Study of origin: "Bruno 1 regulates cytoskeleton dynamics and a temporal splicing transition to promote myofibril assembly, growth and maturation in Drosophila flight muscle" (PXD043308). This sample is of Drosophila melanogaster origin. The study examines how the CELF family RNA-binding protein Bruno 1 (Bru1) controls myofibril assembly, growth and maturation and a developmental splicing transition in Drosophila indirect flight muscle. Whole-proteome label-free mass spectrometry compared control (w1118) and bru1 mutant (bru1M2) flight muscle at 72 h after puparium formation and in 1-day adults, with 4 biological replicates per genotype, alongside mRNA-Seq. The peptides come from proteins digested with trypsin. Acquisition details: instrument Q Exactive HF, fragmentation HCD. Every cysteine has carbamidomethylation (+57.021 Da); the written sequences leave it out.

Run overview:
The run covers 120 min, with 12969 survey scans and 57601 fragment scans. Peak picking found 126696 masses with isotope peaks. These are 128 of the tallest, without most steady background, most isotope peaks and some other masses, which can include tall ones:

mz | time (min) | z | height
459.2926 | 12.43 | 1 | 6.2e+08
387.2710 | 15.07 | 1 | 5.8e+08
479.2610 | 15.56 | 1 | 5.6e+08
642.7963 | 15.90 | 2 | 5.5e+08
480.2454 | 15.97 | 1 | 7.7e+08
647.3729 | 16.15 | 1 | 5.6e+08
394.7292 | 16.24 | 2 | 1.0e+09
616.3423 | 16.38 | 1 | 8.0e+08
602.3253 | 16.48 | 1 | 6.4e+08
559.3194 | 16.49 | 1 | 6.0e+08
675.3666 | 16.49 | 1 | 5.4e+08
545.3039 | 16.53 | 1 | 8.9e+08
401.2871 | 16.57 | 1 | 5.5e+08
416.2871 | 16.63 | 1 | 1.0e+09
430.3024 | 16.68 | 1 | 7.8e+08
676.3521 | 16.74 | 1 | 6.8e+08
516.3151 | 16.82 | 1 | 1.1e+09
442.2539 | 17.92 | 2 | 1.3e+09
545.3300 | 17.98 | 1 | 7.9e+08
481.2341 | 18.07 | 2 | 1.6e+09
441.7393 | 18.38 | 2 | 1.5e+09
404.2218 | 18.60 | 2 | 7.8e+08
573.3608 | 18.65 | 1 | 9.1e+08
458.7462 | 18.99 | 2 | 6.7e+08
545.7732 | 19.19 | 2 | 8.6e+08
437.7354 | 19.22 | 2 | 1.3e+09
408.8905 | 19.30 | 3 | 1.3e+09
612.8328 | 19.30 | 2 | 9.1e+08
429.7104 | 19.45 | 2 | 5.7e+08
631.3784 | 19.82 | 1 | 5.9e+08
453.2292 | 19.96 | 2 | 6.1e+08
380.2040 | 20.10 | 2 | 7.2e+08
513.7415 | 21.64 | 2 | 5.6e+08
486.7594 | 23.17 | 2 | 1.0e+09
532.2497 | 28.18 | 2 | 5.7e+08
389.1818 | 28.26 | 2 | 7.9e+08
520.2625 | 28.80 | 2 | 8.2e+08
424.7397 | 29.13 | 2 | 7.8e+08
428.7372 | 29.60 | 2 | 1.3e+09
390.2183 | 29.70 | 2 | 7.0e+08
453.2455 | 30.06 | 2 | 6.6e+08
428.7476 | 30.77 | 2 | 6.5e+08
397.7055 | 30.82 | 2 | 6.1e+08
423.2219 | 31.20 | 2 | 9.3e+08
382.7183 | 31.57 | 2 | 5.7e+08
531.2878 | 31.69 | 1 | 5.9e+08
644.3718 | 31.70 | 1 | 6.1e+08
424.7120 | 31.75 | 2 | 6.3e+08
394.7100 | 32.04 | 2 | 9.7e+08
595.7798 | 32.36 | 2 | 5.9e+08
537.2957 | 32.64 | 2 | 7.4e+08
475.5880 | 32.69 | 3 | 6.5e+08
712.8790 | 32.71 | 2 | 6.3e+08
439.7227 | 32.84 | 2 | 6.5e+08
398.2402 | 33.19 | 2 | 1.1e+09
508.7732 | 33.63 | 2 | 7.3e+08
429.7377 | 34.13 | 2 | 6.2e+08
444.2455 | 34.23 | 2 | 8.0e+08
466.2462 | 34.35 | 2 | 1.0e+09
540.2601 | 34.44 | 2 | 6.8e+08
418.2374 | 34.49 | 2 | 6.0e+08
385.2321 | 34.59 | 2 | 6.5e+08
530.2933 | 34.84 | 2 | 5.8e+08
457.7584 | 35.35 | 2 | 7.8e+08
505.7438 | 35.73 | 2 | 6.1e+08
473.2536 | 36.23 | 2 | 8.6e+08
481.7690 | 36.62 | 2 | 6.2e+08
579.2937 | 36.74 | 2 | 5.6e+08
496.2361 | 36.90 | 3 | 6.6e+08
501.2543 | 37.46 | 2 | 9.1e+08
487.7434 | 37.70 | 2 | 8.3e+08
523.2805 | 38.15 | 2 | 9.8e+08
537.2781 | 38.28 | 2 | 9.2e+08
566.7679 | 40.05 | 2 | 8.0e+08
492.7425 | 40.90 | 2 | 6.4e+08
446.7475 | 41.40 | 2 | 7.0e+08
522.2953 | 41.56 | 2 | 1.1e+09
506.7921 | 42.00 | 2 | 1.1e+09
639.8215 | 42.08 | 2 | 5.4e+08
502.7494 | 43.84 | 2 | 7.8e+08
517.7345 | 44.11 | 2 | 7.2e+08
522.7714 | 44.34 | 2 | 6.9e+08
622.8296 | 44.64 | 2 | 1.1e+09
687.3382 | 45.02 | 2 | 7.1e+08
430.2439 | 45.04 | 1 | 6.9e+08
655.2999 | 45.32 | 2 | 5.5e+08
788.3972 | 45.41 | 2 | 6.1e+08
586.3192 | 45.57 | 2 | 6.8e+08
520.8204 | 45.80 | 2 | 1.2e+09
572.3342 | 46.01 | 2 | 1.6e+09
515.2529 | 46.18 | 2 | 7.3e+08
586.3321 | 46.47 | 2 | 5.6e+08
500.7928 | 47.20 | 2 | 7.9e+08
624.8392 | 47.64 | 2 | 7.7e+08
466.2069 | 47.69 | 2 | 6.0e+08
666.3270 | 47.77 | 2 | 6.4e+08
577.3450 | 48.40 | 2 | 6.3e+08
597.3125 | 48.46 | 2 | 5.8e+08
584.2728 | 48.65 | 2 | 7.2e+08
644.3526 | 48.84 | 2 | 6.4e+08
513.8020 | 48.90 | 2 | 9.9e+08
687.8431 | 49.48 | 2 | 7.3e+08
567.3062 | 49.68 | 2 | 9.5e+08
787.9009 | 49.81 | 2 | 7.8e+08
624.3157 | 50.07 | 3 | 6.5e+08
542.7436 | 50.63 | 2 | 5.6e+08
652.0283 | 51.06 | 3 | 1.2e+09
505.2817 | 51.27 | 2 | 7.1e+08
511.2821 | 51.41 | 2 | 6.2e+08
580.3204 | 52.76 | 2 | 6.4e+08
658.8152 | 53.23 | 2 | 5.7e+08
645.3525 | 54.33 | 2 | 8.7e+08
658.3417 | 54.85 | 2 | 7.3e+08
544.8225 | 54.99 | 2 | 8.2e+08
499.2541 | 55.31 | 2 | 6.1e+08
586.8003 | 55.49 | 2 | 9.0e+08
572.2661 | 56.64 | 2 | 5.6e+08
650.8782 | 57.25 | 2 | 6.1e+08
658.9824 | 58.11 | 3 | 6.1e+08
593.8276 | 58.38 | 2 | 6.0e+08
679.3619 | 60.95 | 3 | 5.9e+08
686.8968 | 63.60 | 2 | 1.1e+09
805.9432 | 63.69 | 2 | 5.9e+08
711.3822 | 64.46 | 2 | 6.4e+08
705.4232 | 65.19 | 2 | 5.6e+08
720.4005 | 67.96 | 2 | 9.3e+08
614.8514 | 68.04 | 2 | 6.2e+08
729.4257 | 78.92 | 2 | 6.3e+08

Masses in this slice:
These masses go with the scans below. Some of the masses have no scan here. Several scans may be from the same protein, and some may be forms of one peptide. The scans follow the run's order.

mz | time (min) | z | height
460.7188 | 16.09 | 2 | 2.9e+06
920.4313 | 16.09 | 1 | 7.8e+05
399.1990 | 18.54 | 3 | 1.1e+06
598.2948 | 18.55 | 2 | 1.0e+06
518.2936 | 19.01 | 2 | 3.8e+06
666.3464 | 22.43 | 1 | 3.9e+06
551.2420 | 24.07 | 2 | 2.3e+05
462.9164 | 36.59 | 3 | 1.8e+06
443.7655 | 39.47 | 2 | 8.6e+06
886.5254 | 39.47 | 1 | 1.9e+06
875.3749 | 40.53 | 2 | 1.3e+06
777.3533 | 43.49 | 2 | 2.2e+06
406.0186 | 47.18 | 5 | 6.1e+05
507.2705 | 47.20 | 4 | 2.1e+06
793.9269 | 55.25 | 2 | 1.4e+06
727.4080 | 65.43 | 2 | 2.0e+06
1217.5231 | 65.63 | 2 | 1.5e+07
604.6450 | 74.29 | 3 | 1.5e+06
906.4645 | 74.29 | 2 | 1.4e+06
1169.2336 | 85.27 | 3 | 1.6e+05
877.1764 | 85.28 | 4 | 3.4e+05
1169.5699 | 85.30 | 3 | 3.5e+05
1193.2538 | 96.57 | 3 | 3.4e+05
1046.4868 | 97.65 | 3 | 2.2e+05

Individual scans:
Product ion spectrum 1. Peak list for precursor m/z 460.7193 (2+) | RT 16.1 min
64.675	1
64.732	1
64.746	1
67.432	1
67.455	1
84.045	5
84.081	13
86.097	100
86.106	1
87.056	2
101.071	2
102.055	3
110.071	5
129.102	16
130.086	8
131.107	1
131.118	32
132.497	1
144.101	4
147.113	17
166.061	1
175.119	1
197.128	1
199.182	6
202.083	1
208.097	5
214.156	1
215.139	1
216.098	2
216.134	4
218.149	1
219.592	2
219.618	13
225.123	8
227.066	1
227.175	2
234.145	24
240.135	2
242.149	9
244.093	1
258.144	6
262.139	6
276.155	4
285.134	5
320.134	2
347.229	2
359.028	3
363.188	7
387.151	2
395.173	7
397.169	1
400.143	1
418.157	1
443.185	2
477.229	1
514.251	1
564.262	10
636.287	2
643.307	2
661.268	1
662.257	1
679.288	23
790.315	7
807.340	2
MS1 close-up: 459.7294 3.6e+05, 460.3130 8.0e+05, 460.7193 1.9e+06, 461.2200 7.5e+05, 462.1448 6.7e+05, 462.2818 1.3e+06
Suggested sequence: LQDSNTDK (confidence 0.99)
Source protein: Lysophospholipid acyltransferase 5 (nes, Q9VVX5)
Matched peaks: 147.113 (y1), 262.139 (y2), 363.188 (y3), 477.229 (y4), 564.262 (y5), 679.288 (y6), 807.340 (y7), 242.149 (b2), 129.102 (y1-H2O), 130.086 (y1-NH3), 662.257 (y6-NH3), 790.315 (y7-NH3), 395.173 (y7-H2O++), 225.123 (b2-NH3), 214.156 (a2), 202.083 (internal SN), 216.098 (internal NT), 244.093 (internal QD), 418.157 (internal DSNT), 84.045 (imm(Q-NH3)), 84.081 (imm(K-NH3)), 86.097 (imm(L/I)), 87.056 (imm(N)), 101.071 (imm(Q))

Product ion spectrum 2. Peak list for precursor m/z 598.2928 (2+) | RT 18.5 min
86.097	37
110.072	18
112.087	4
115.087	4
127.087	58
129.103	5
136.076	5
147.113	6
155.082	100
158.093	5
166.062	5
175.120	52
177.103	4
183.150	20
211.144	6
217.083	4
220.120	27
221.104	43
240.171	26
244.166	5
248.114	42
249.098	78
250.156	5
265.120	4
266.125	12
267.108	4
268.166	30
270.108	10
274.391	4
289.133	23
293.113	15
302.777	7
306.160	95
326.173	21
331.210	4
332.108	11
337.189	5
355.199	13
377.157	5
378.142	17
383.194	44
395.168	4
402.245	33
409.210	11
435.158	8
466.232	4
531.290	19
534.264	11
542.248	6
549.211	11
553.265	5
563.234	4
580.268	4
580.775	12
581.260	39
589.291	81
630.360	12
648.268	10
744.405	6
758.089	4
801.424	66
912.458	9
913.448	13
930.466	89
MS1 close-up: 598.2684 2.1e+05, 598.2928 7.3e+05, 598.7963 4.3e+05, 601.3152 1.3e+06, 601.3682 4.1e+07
Suggested sequence: QHEGNVEAGVR (confidence 0.99)
Source protein: Lysophospholipid acyltransferase 5 (nes, Q9VVX5)
Matched peaks: 175.120 (y1), 331.210 (y3), 402.245 (y4), 531.290 (y5), 630.360 (y6), 744.405 (y7), 801.424 (y8), 930.466 (y9), 534.264 (y10++), 266.125 (b2), 395.168 (b3), 158.093 (y1-NH3), 912.458 (y9-H2O), 913.448 (y9-NH3), 248.114 (b2-H2O), 249.098 (b2-NH3), 377.157 (b3-H2O), 378.142 (b3-NH3), 549.211 (b5-NH3), 589.291 (parent-H2O++), 267.108 (internal HE), 110.072 (imm(H)), 112.087 (imm(R-NH3))

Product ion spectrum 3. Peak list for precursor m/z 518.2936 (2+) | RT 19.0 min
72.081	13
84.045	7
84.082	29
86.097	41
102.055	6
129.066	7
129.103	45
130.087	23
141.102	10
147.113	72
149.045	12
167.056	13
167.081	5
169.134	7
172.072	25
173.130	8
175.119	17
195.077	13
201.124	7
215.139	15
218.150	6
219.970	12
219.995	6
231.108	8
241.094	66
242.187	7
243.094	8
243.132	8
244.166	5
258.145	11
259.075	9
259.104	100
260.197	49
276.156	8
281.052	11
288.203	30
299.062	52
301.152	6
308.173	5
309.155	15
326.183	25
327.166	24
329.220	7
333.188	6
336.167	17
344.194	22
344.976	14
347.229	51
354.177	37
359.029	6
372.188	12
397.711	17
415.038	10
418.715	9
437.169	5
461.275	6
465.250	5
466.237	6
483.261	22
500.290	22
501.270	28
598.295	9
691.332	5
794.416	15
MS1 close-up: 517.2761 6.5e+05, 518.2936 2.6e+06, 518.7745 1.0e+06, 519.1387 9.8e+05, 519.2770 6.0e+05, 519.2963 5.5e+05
Suggested sequence: no peptide assigned

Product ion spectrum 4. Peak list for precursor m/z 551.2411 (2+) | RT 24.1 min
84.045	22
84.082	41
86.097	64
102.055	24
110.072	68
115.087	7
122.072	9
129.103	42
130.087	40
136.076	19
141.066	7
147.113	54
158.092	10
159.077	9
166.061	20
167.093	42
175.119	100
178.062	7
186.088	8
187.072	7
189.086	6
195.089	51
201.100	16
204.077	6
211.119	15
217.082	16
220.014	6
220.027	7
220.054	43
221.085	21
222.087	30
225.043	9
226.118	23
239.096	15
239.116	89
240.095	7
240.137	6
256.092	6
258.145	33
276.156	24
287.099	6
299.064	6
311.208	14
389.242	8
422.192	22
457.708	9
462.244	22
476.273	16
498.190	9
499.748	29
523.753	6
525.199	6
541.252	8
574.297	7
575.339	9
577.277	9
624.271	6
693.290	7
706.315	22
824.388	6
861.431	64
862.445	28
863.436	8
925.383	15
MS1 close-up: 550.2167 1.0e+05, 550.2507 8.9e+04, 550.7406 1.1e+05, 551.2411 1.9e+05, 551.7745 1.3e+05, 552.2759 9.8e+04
Suggested sequence: no reliable match

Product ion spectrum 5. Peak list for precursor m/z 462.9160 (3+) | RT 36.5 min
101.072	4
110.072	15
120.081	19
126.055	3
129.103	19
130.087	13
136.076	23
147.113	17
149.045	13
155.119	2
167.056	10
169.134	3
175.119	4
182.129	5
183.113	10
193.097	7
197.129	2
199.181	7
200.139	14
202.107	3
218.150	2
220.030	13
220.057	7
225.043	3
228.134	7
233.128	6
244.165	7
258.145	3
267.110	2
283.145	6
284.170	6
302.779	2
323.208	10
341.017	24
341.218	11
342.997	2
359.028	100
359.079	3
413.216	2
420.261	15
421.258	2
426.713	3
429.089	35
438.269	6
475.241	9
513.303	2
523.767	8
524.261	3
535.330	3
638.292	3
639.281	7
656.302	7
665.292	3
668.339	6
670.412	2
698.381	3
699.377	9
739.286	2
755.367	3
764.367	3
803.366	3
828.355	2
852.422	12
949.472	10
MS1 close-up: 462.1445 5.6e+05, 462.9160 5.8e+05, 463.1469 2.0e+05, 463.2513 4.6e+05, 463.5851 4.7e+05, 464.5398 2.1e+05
Suggested sequence: QVLPPPVQDEHK (confidence 0.99)
Source protein: FI17113p1 (TwdlBeta-RA, H0RN85)
Matched peaks: 147.113 (y1), 284.170 (y2), 413.216 (y3), 656.302 (y5), 755.367 (y6), 852.422 (y7), 426.713 (y7++), 949.472 (y8), 475.241 (y8++), 523.767 (y9++), 228.134 (b2), 341.218 (b3), 438.269 (b4), 535.330 (b5), 129.103 (y1-H2O), 130.087 (y1-NH3), 638.292 (y5-H2O), 639.281 (y5-NH3), 323.208 (b3-H2O), 420.261 (b4-H2O), 101.072 (a1), 200.139 (a2), 110.072 (imm(H))

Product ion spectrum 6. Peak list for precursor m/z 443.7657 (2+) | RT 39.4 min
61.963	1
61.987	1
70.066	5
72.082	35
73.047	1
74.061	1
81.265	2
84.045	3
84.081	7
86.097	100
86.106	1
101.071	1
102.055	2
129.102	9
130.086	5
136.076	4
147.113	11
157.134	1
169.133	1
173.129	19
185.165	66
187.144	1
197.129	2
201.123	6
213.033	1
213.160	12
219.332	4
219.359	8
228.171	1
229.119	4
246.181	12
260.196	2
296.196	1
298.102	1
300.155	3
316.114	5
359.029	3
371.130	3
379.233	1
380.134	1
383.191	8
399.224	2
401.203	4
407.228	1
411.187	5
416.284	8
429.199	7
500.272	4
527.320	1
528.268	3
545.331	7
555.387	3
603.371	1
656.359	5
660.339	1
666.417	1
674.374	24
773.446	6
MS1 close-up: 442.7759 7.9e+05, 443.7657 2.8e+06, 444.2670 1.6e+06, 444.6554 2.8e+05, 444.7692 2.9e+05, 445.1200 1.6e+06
Suggested sequence: LVEEGLVK (confidence 0.99)
Source protein: Aldo-keto reductase 1B (Ar1, M9PF61)
Matched peaks: 147.113 (y1), 246.181 (y2), 416.284 (y4), 545.331 (y5), 674.374 (y6), 773.446 (y7), 213.160 (b2), 528.268 (b5), 129.102 (y1-H2O), 130.086 (y1-NH3), 228.171 (y2-H2O), 527.320 (y5-H2O), 656.359 (y6-H2O), 185.165 (a2), 500.272 (a5), 201.123 (internal VE-CO), 229.119 (internal VE), 298.102 (internal EEG-H2O), 300.155 (internal EGL), 316.114 (internal EEG), 399.224 (internal EGLV), 429.199 (internal EEGL), 72.082 (imm(V)), 84.045 (imm(E-H2O)), 84.081 (imm(K-NH3)), 86.097 (imm(L/I)), 102.055 (imm(E))

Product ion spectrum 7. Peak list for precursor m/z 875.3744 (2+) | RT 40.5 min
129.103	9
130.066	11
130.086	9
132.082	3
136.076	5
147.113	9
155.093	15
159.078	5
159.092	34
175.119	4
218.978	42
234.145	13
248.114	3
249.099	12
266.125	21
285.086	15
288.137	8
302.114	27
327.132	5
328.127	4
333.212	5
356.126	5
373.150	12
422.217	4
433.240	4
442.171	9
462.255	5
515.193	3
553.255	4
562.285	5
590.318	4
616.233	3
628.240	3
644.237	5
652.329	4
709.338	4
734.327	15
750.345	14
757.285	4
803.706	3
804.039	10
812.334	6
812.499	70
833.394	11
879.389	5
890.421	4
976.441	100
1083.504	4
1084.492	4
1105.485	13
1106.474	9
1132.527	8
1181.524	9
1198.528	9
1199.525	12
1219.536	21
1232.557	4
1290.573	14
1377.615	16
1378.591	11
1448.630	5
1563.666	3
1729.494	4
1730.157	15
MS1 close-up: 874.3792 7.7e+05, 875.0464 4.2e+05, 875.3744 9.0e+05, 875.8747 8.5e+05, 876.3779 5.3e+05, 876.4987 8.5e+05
Suggested sequence: WDASANEPECQESVK (confidence 0.99)
Source protein: Transmembrane GTPase Marf (Marf, Q7YU24)
Matched peaks: 147.113 (y1), 333.212 (y3), 462.255 (y4), 590.318 (y5), 750.345 (y6), 879.389 (y7), 976.441 (y8), 1105.485 (y9), 553.255 (y9++), 1219.536 (y10), 1290.573 (y11), 1377.615 (y12), 1448.630 (y13), 1563.666 (y14), 302.114 (b2), 373.150 (b3), 129.103 (y1-H2O), 130.086 (y1-NH3), 442.171 (b4-H2O), 628.240 (b6-NH3), 757.285 (b7-NH3), 159.078 (internal AS), 515.193 (internal PECQ), 644.237 (internal PECQE), 159.092 (imm(W))

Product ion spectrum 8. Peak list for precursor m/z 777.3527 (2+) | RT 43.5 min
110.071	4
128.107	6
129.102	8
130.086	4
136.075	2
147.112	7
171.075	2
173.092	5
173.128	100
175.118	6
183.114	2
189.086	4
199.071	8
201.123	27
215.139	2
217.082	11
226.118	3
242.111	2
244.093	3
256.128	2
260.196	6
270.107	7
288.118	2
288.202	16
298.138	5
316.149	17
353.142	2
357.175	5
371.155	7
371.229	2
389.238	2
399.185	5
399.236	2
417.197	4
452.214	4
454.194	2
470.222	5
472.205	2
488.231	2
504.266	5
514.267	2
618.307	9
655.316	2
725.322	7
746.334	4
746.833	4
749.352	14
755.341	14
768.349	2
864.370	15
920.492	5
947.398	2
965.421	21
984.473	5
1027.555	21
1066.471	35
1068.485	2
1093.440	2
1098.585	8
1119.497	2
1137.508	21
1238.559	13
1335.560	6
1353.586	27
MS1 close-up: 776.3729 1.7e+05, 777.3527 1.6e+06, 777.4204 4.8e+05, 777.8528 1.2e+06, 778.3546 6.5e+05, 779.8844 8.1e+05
Suggested sequence: TVDTATTDMNDELK (confidence 0.99)
Source protein: Transmembrane GTPase Marf (Marf, Q7YU24)
Matched peaks: 147.112 (y1), 260.196 (y2), 389.238 (y3), 504.266 (y4), 618.307 (y5), 749.352 (y6), 864.370 (y7), 965.421 (y8), 1066.471 (y9), 1137.508 (y10), 1238.559 (y11), 1353.586 (y12), 201.123 (b2), 316.149 (b3), 417.197 (b4), 488.231 (b5), 129.102 (y1-H2O), 130.086 (y1-NH3), 371.229 (y3-H2O), 1119.497 (y10-H2O), 1335.560 (y12-H2O), 183.114 (b2-H2O), 298.138 (b3-H2O), 399.185 (b4-H2O), 470.222 (b5-H2O), 173.128 (a2), 768.349 (parent-H2O++), 173.092 (internal TA), 189.086 (internal DT-CO), 199.071 (internal DT-H2O), 217.082 (internal DT), 270.107 (internal DTA-H2O), 288.118 (internal DTA), 472.205 (internal NDEL)

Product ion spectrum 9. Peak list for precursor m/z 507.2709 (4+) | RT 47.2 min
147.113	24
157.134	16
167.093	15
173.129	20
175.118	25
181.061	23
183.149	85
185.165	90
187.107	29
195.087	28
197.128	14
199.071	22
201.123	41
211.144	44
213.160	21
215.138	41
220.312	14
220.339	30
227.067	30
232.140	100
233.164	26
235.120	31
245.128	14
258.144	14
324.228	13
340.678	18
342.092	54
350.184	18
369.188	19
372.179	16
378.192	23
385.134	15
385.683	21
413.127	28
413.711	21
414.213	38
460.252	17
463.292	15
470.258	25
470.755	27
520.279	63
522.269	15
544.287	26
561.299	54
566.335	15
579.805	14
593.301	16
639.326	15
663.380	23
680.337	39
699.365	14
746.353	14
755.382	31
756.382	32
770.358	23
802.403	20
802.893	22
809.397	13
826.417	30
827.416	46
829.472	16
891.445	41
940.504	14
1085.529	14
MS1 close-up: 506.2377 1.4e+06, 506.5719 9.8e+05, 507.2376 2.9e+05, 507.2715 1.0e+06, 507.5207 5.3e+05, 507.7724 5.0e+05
Suggested sequence: LVPLLNQYGHPHHPFEK (confidence 0.90)
Source protein: Aldo-keto reductase 1B (Ar1, M9PF61)
Matched peaks: 147.113 (y1), 520.279 (y4), 891.445 (y7), 1085.529 (y9), 802.403 (y13++), 213.160 (b2), 258.144 (y2-H2O), 639.326 (y5-H2O), 185.165 (a2)

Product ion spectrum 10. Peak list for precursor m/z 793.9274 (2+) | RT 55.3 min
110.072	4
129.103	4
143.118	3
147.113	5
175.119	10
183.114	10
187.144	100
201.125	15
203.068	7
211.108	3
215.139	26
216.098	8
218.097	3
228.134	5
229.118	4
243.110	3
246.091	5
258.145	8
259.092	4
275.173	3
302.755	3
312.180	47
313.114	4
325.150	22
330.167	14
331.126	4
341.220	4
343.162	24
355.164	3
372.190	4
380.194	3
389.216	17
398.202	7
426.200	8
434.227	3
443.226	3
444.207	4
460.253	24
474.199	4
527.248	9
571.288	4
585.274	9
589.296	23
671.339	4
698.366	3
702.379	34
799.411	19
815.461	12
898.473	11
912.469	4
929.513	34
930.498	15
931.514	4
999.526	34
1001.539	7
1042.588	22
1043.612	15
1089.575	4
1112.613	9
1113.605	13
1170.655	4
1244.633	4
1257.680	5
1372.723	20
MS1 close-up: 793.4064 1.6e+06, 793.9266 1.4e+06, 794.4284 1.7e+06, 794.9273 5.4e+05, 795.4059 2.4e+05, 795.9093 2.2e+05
Suggested sequence: TLDSQLNILEANQK (confidence 0.99)
Source protein: Transmembrane GTPase Marf (Marf, Q7YU24)
Matched peaks: 147.113 (y1), 275.173 (y2), 389.216 (y3), 460.253 (y4), 589.296 (y5), 702.379 (y6), 815.461 (y7), 929.513 (y8), 1042.588 (y9), 1170.655 (y10), 1257.680 (y11), 1372.723 (y12), 215.139 (b2), 330.167 (b3), 129.103 (y1-H2O), 258.145 (y2-NH3), 372.190 (y3-NH3), 443.226 (y4-NH3), 571.288 (y5-H2O), 912.469 (y8-NH3), 527.248 (b5-H2O), 187.144 (a2), 203.068 (internal DS), 216.098 (internal SQ), 228.134 (internal LN), 243.110 (internal NQ), 313.114 (internal DSQ-H2O), 331.126 (internal DSQ), 341.220 (internal LNI), 444.207 (internal LDSQ)
Probably co-isolated: EVNMLTVTLSADHR, 2+, precursor 793.41. Ions: 175.119 (y1), 229.118 (b2), 312.180 (y2), 343.162 (b3), 585.274 (y5), 799.411 (y7), 898.473 (y8), 999.526 (y9), 1001.539 (b9), 1112.613 (y10)

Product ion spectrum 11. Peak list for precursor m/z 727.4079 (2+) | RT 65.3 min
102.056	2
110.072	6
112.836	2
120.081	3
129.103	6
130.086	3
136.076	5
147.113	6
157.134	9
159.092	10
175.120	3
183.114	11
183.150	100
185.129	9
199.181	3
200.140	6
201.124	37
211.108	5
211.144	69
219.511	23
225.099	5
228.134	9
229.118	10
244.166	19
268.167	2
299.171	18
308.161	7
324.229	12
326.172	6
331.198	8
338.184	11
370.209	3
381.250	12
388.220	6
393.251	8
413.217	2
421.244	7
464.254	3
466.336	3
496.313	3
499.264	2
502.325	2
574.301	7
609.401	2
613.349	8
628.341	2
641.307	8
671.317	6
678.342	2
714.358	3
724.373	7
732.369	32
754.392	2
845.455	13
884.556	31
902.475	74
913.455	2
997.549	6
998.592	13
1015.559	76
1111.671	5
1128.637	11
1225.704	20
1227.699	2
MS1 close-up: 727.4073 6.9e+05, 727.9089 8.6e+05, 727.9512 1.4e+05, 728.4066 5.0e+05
Suggested sequence: EVPIIGLGTWGSPK (confidence 0.99)
Source protein: a variant or close relative of Aldo-keto reductase 1B (Ar1, M9PF61)
Matched peaks: 147.113 (y1), 244.166 (y2), 331.198 (y3), 388.220 (y4), 574.301 (y5), 732.369 (y7), 845.455 (y8), 902.475 (y9), 1015.559 (y10), 1128.637 (y11), 1225.704 (y12), 613.349 (y12++), 229.118 (b2), 326.172 (b3), 129.103 (y1-H2O), 130.086 (y1-NH3), 370.209 (y4-H2O), 714.358 (y7-H2O), 997.549 (y10-H2O), 211.108 (b2-H2O), 308.161 (b3-H2O), 421.244 (b4-H2O), 102.056 (a1), 201.124 (a2), 183.150 (internal PI-CO), 211.144 (internal PI), 228.134 (internal GLG), 324.229 (internal PII), 381.250 (internal PIIG), 159.092 (imm(W))

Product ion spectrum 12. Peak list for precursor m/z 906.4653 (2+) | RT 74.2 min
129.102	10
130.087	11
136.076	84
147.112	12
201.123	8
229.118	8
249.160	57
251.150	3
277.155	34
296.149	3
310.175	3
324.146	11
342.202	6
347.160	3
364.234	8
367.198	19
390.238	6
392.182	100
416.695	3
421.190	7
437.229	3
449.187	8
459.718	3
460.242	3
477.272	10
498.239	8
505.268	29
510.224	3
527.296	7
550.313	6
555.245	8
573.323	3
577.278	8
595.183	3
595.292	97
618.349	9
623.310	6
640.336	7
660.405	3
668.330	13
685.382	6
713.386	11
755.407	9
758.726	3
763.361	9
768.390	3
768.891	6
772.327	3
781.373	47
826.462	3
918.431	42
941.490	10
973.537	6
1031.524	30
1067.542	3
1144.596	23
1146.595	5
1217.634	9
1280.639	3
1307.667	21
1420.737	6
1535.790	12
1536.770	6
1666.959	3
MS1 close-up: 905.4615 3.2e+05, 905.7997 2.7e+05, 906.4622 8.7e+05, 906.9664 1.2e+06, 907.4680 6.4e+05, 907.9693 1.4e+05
Suggested sequence: YLDLYLIHWPMGYK (confidence 0.99)
Source protein: Aldo-keto reductase 1B (Ar1, M9PF61)
Matched peaks: 147.112 (y1), 310.175 (y2), 367.198 (y3), 498.239 (y4), 595.292 (y5), 781.373 (y6), 918.431 (y7), 459.718 (y7++), 1031.524 (y8), 1144.596 (y9), 1307.667 (y10), 1420.737 (y11), 1535.790 (y12), 768.390 (y12++), 277.155 (b2), 392.182 (b3), 505.268 (b4), 668.330 (b5), 1217.634 (b9), 129.102 (y1-H2O), 130.087 (y1-NH3), 249.160 (a2), 477.272 (a4), 640.336 (a5), 201.123 (internal LD-CO), 229.118 (internal LD), 251.150 (internal IH), 296.149 (internal HW-CO), 324.146 (internal HW), 342.202 (internal LDL), 364.234 (internal LIH), 390.238 (internal LYL), 437.229 (internal IHW), 449.187 (internal PMGY), 527.296 (internal YLIH), 550.313 (internal LIHW), 136.076 (imm(Y))

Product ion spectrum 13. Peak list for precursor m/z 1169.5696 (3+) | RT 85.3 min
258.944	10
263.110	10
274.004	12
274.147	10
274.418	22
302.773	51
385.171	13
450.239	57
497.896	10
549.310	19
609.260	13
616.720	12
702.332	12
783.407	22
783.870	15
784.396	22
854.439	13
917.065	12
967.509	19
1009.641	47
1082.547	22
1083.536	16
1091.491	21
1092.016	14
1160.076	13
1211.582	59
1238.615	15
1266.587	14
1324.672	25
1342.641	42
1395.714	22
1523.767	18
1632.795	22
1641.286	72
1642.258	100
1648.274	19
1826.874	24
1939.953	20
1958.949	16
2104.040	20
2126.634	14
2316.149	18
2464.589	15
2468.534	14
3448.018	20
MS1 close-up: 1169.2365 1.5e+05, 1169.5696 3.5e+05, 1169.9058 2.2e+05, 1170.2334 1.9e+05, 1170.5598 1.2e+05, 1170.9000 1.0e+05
Suggested sequence: SHPTADLSTENLHYLSSEQALEDLASFVTAMK as its M+1 isotope (confidence 0.99)
Source protein: Serine protease K12H4.7 (Dmel\CG9953, Q9VS02)
Matched peaks: 450.239 (y4), 549.310 (y5), 783.407 (y7), 854.439 (y8), 967.509 (y9), 1082.547 (y10), 1211.582 (y11), 1324.672 (y12), 1395.714 (y13), 1523.767 (y14), 1826.874 (y17), 1939.953 (y18), 1641.286 (y30++), 609.260 (b6), 1266.587 (b12), 702.332 (b13++), 1091.491 (b20++), 1632.795 (y30-NH3++), 385.171 (internal PTAD)

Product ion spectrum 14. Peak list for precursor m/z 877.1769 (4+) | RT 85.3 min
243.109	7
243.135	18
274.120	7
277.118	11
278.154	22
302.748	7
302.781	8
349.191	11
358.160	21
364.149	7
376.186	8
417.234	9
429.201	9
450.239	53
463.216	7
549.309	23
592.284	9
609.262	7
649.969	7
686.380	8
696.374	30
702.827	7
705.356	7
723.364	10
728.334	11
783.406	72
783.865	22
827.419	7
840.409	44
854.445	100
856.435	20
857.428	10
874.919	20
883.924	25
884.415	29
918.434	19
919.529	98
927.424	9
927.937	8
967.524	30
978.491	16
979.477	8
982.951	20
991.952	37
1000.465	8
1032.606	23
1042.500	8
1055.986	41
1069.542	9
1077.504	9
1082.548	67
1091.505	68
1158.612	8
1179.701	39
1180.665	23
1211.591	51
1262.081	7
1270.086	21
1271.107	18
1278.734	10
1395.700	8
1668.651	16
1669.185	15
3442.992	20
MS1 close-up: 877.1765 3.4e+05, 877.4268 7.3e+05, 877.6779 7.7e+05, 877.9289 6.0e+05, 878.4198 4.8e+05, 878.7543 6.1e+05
Suggested sequence: SHPTADLSTENLHYLSSEQALEDLASFVTAMK (confidence 0.99)
Source protein: Serine protease K12H4.7 (Dmel\CG9953, Q9VS02)
Matched peaks: 278.154 (y2), 349.191 (y3), 450.239 (y4), 549.309 (y5), 696.374 (y6), 783.406 (y7), 854.445 (y8), 967.524 (y9), 1082.548 (y10), 1211.591 (y11), 1395.700 (y13), 609.262 (b6), 783.865 (b14++), 840.409 (b15++), 883.924 (b16++), 927.424 (b17++), 991.952 (b18++), 1055.986 (b19++), 1091.505 (b20++), 1270.086 (b23++), 874.919 (b16-H2O++), 918.434 (b17-H2O++), 982.951 (b18-H2O++), 243.135 (internal LE), 358.160 (internal LED)

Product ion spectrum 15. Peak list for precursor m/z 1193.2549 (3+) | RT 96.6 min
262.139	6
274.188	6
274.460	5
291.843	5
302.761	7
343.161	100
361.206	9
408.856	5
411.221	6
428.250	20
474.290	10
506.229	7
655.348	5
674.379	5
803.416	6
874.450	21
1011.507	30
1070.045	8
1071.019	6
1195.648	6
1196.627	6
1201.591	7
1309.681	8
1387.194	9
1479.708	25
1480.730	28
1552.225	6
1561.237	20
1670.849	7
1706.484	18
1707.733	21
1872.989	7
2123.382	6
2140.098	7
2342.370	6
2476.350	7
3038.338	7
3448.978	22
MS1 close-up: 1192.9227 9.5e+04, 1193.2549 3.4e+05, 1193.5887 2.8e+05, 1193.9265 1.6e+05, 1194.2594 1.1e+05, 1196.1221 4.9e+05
Suggested sequence: INDIYGEIEEYVHETTTFINALHAEAEIVDK as its M+1 isotope (confidence 0.99)
Source protein: Transmembrane GTPase Marf (Marf, Q7YU24)
Matched peaks: 262.139 (y2), 361.206 (y3), 474.290 (y4), 674.379 (y6), 803.416 (y7), 874.450 (y8), 1011.507 (y9), 1195.648 (y11), 1309.681 (y12), 655.348 (y12++), 1670.849 (y15), 1872.989 (y17), 1070.045 (y19++), 1479.708 (y26++), 1561.237 (y27++), 343.161 (b3), 1552.225 (b27++)

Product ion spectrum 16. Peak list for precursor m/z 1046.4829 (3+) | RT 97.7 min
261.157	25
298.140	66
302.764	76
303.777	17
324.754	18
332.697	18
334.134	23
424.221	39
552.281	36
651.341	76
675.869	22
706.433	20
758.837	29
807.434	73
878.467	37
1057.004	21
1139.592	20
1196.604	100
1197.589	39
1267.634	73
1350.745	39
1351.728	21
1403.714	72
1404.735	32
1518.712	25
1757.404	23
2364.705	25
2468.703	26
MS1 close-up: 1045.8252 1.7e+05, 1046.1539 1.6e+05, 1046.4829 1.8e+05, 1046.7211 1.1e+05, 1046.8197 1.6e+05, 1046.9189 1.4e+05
Suggested sequence: DSIENDLDMANFFENLAGNFAGVVQYNK as its M+2 isotope (confidence 0.25); or DSIEN(+0.98)DLDMANFFENLAGNFAGVVQYNK as its M+1 isotope (confidence 0.25); or DSIENDLDMAN(+0.98)FFENLAGNFAGVVQYNK as its M+1 isotope (confidence 0.20); or DSIENDLDMANFFEN(+0.98)LAGNFAGVVQYNK as its M+1 isotope (confidence 0.20)
Source protein: Serine protease K12H4.7 (Dmel\CG9953, Q9VS02)
Matched peaks, assuming the first: 261.157 (y2), 424.221 (y3), 552.281 (y4), 651.341 (y5), 807.434 (y7), 878.467 (y8), 1139.592 (y10), 1196.604 (y11), 1267.634 (y12), 298.140 (b3-H2O)

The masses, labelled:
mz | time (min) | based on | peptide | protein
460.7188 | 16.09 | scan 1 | LQDSNTDK | nes
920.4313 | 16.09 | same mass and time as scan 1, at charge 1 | LQDSNTDK | nes
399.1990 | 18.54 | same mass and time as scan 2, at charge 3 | QHEGNVEAGVR | nes
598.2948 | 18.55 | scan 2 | QHEGNVEAGVR | nes
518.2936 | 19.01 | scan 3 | no label | -
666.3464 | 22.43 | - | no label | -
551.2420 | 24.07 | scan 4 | no label | -
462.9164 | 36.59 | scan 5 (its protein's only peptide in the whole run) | QVLPPPVQDEHK | TwdlBeta-RA (rests on one peptide)
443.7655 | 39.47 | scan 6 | LVEEGLVK | Ar1
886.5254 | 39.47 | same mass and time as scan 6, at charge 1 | LVEEGLVK | Ar1
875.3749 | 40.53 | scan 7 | WDASANEPECQESVK | Marf
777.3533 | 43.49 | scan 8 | TVDTATTDMNDELK | Marf
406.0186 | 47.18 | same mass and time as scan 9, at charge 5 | LVPLLNQYGHPHHPFEK | Ar1
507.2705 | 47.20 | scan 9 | LVPLLNQYGHPHHPFEK | Ar1
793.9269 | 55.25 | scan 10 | TLDSQLNILEANQK | Marf
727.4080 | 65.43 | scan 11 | EVPIIGLGTWGSPK | a variant or close relative of Ar1
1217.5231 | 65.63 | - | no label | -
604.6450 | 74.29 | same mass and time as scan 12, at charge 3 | YLDLYLIHWPMGYK | Ar1
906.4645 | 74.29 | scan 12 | YLDLYLIHWPMGYK | Ar1
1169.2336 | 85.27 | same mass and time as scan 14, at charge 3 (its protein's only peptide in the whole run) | SHPTADLSTENLHYLSSEQALEDLASFVTAMK | Serine protease K12H4.7 (Q9VS02) (rests on one peptide)
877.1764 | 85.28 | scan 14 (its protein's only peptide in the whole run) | SHPTADLSTENLHYLSSEQALEDLASFVTAMK | Serine protease K12H4.7 (Q9VS02) (rests on one peptide)
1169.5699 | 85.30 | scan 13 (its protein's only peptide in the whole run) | SHPTADLSTENLHYLSSEQALEDLASFVTAMK as its M+1 isotope | Serine protease K12H4.7 (Q9VS02) (rests on one peptide)
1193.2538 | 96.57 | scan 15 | INDIYGEIEEYVHETTTFINALHAEAEIVDK as its M+1 isotope | Marf
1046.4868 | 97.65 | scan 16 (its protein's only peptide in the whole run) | DSIENDLDMANFFENLAGNFAGVVQYNK as its M+2 isotope (uncertain) | Serine protease K12H4.7 (Q9VS02) (rests on one peptide)

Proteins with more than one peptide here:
- Scans 1 and 2: 2 peptides of Lysophospholipid acyltransferase 5 (nes, Q9VVX5). These scans cover residues 206-216 and 477-484 of its 497 residues.
- Scans 6, 9, 11 and 12: 4 peptides of Aldo-keto reductase 1B (Ar1, M9PF61) or of its close relatives.
- Scans 7, 8, 10 and 15: 4 peptides of Transmembrane GTPase Marf (Marf, Q7YU24). These scans cover residues 83-113, 300-314 and 756-783 of its 810 residues.
- Scans 13, 14 and 16: 2 peptides of Serine protease K12H4.7 (Dmel\CG9953, Q9VS02). These scans cover residues 135-166 and 270-297 of its 508 residues.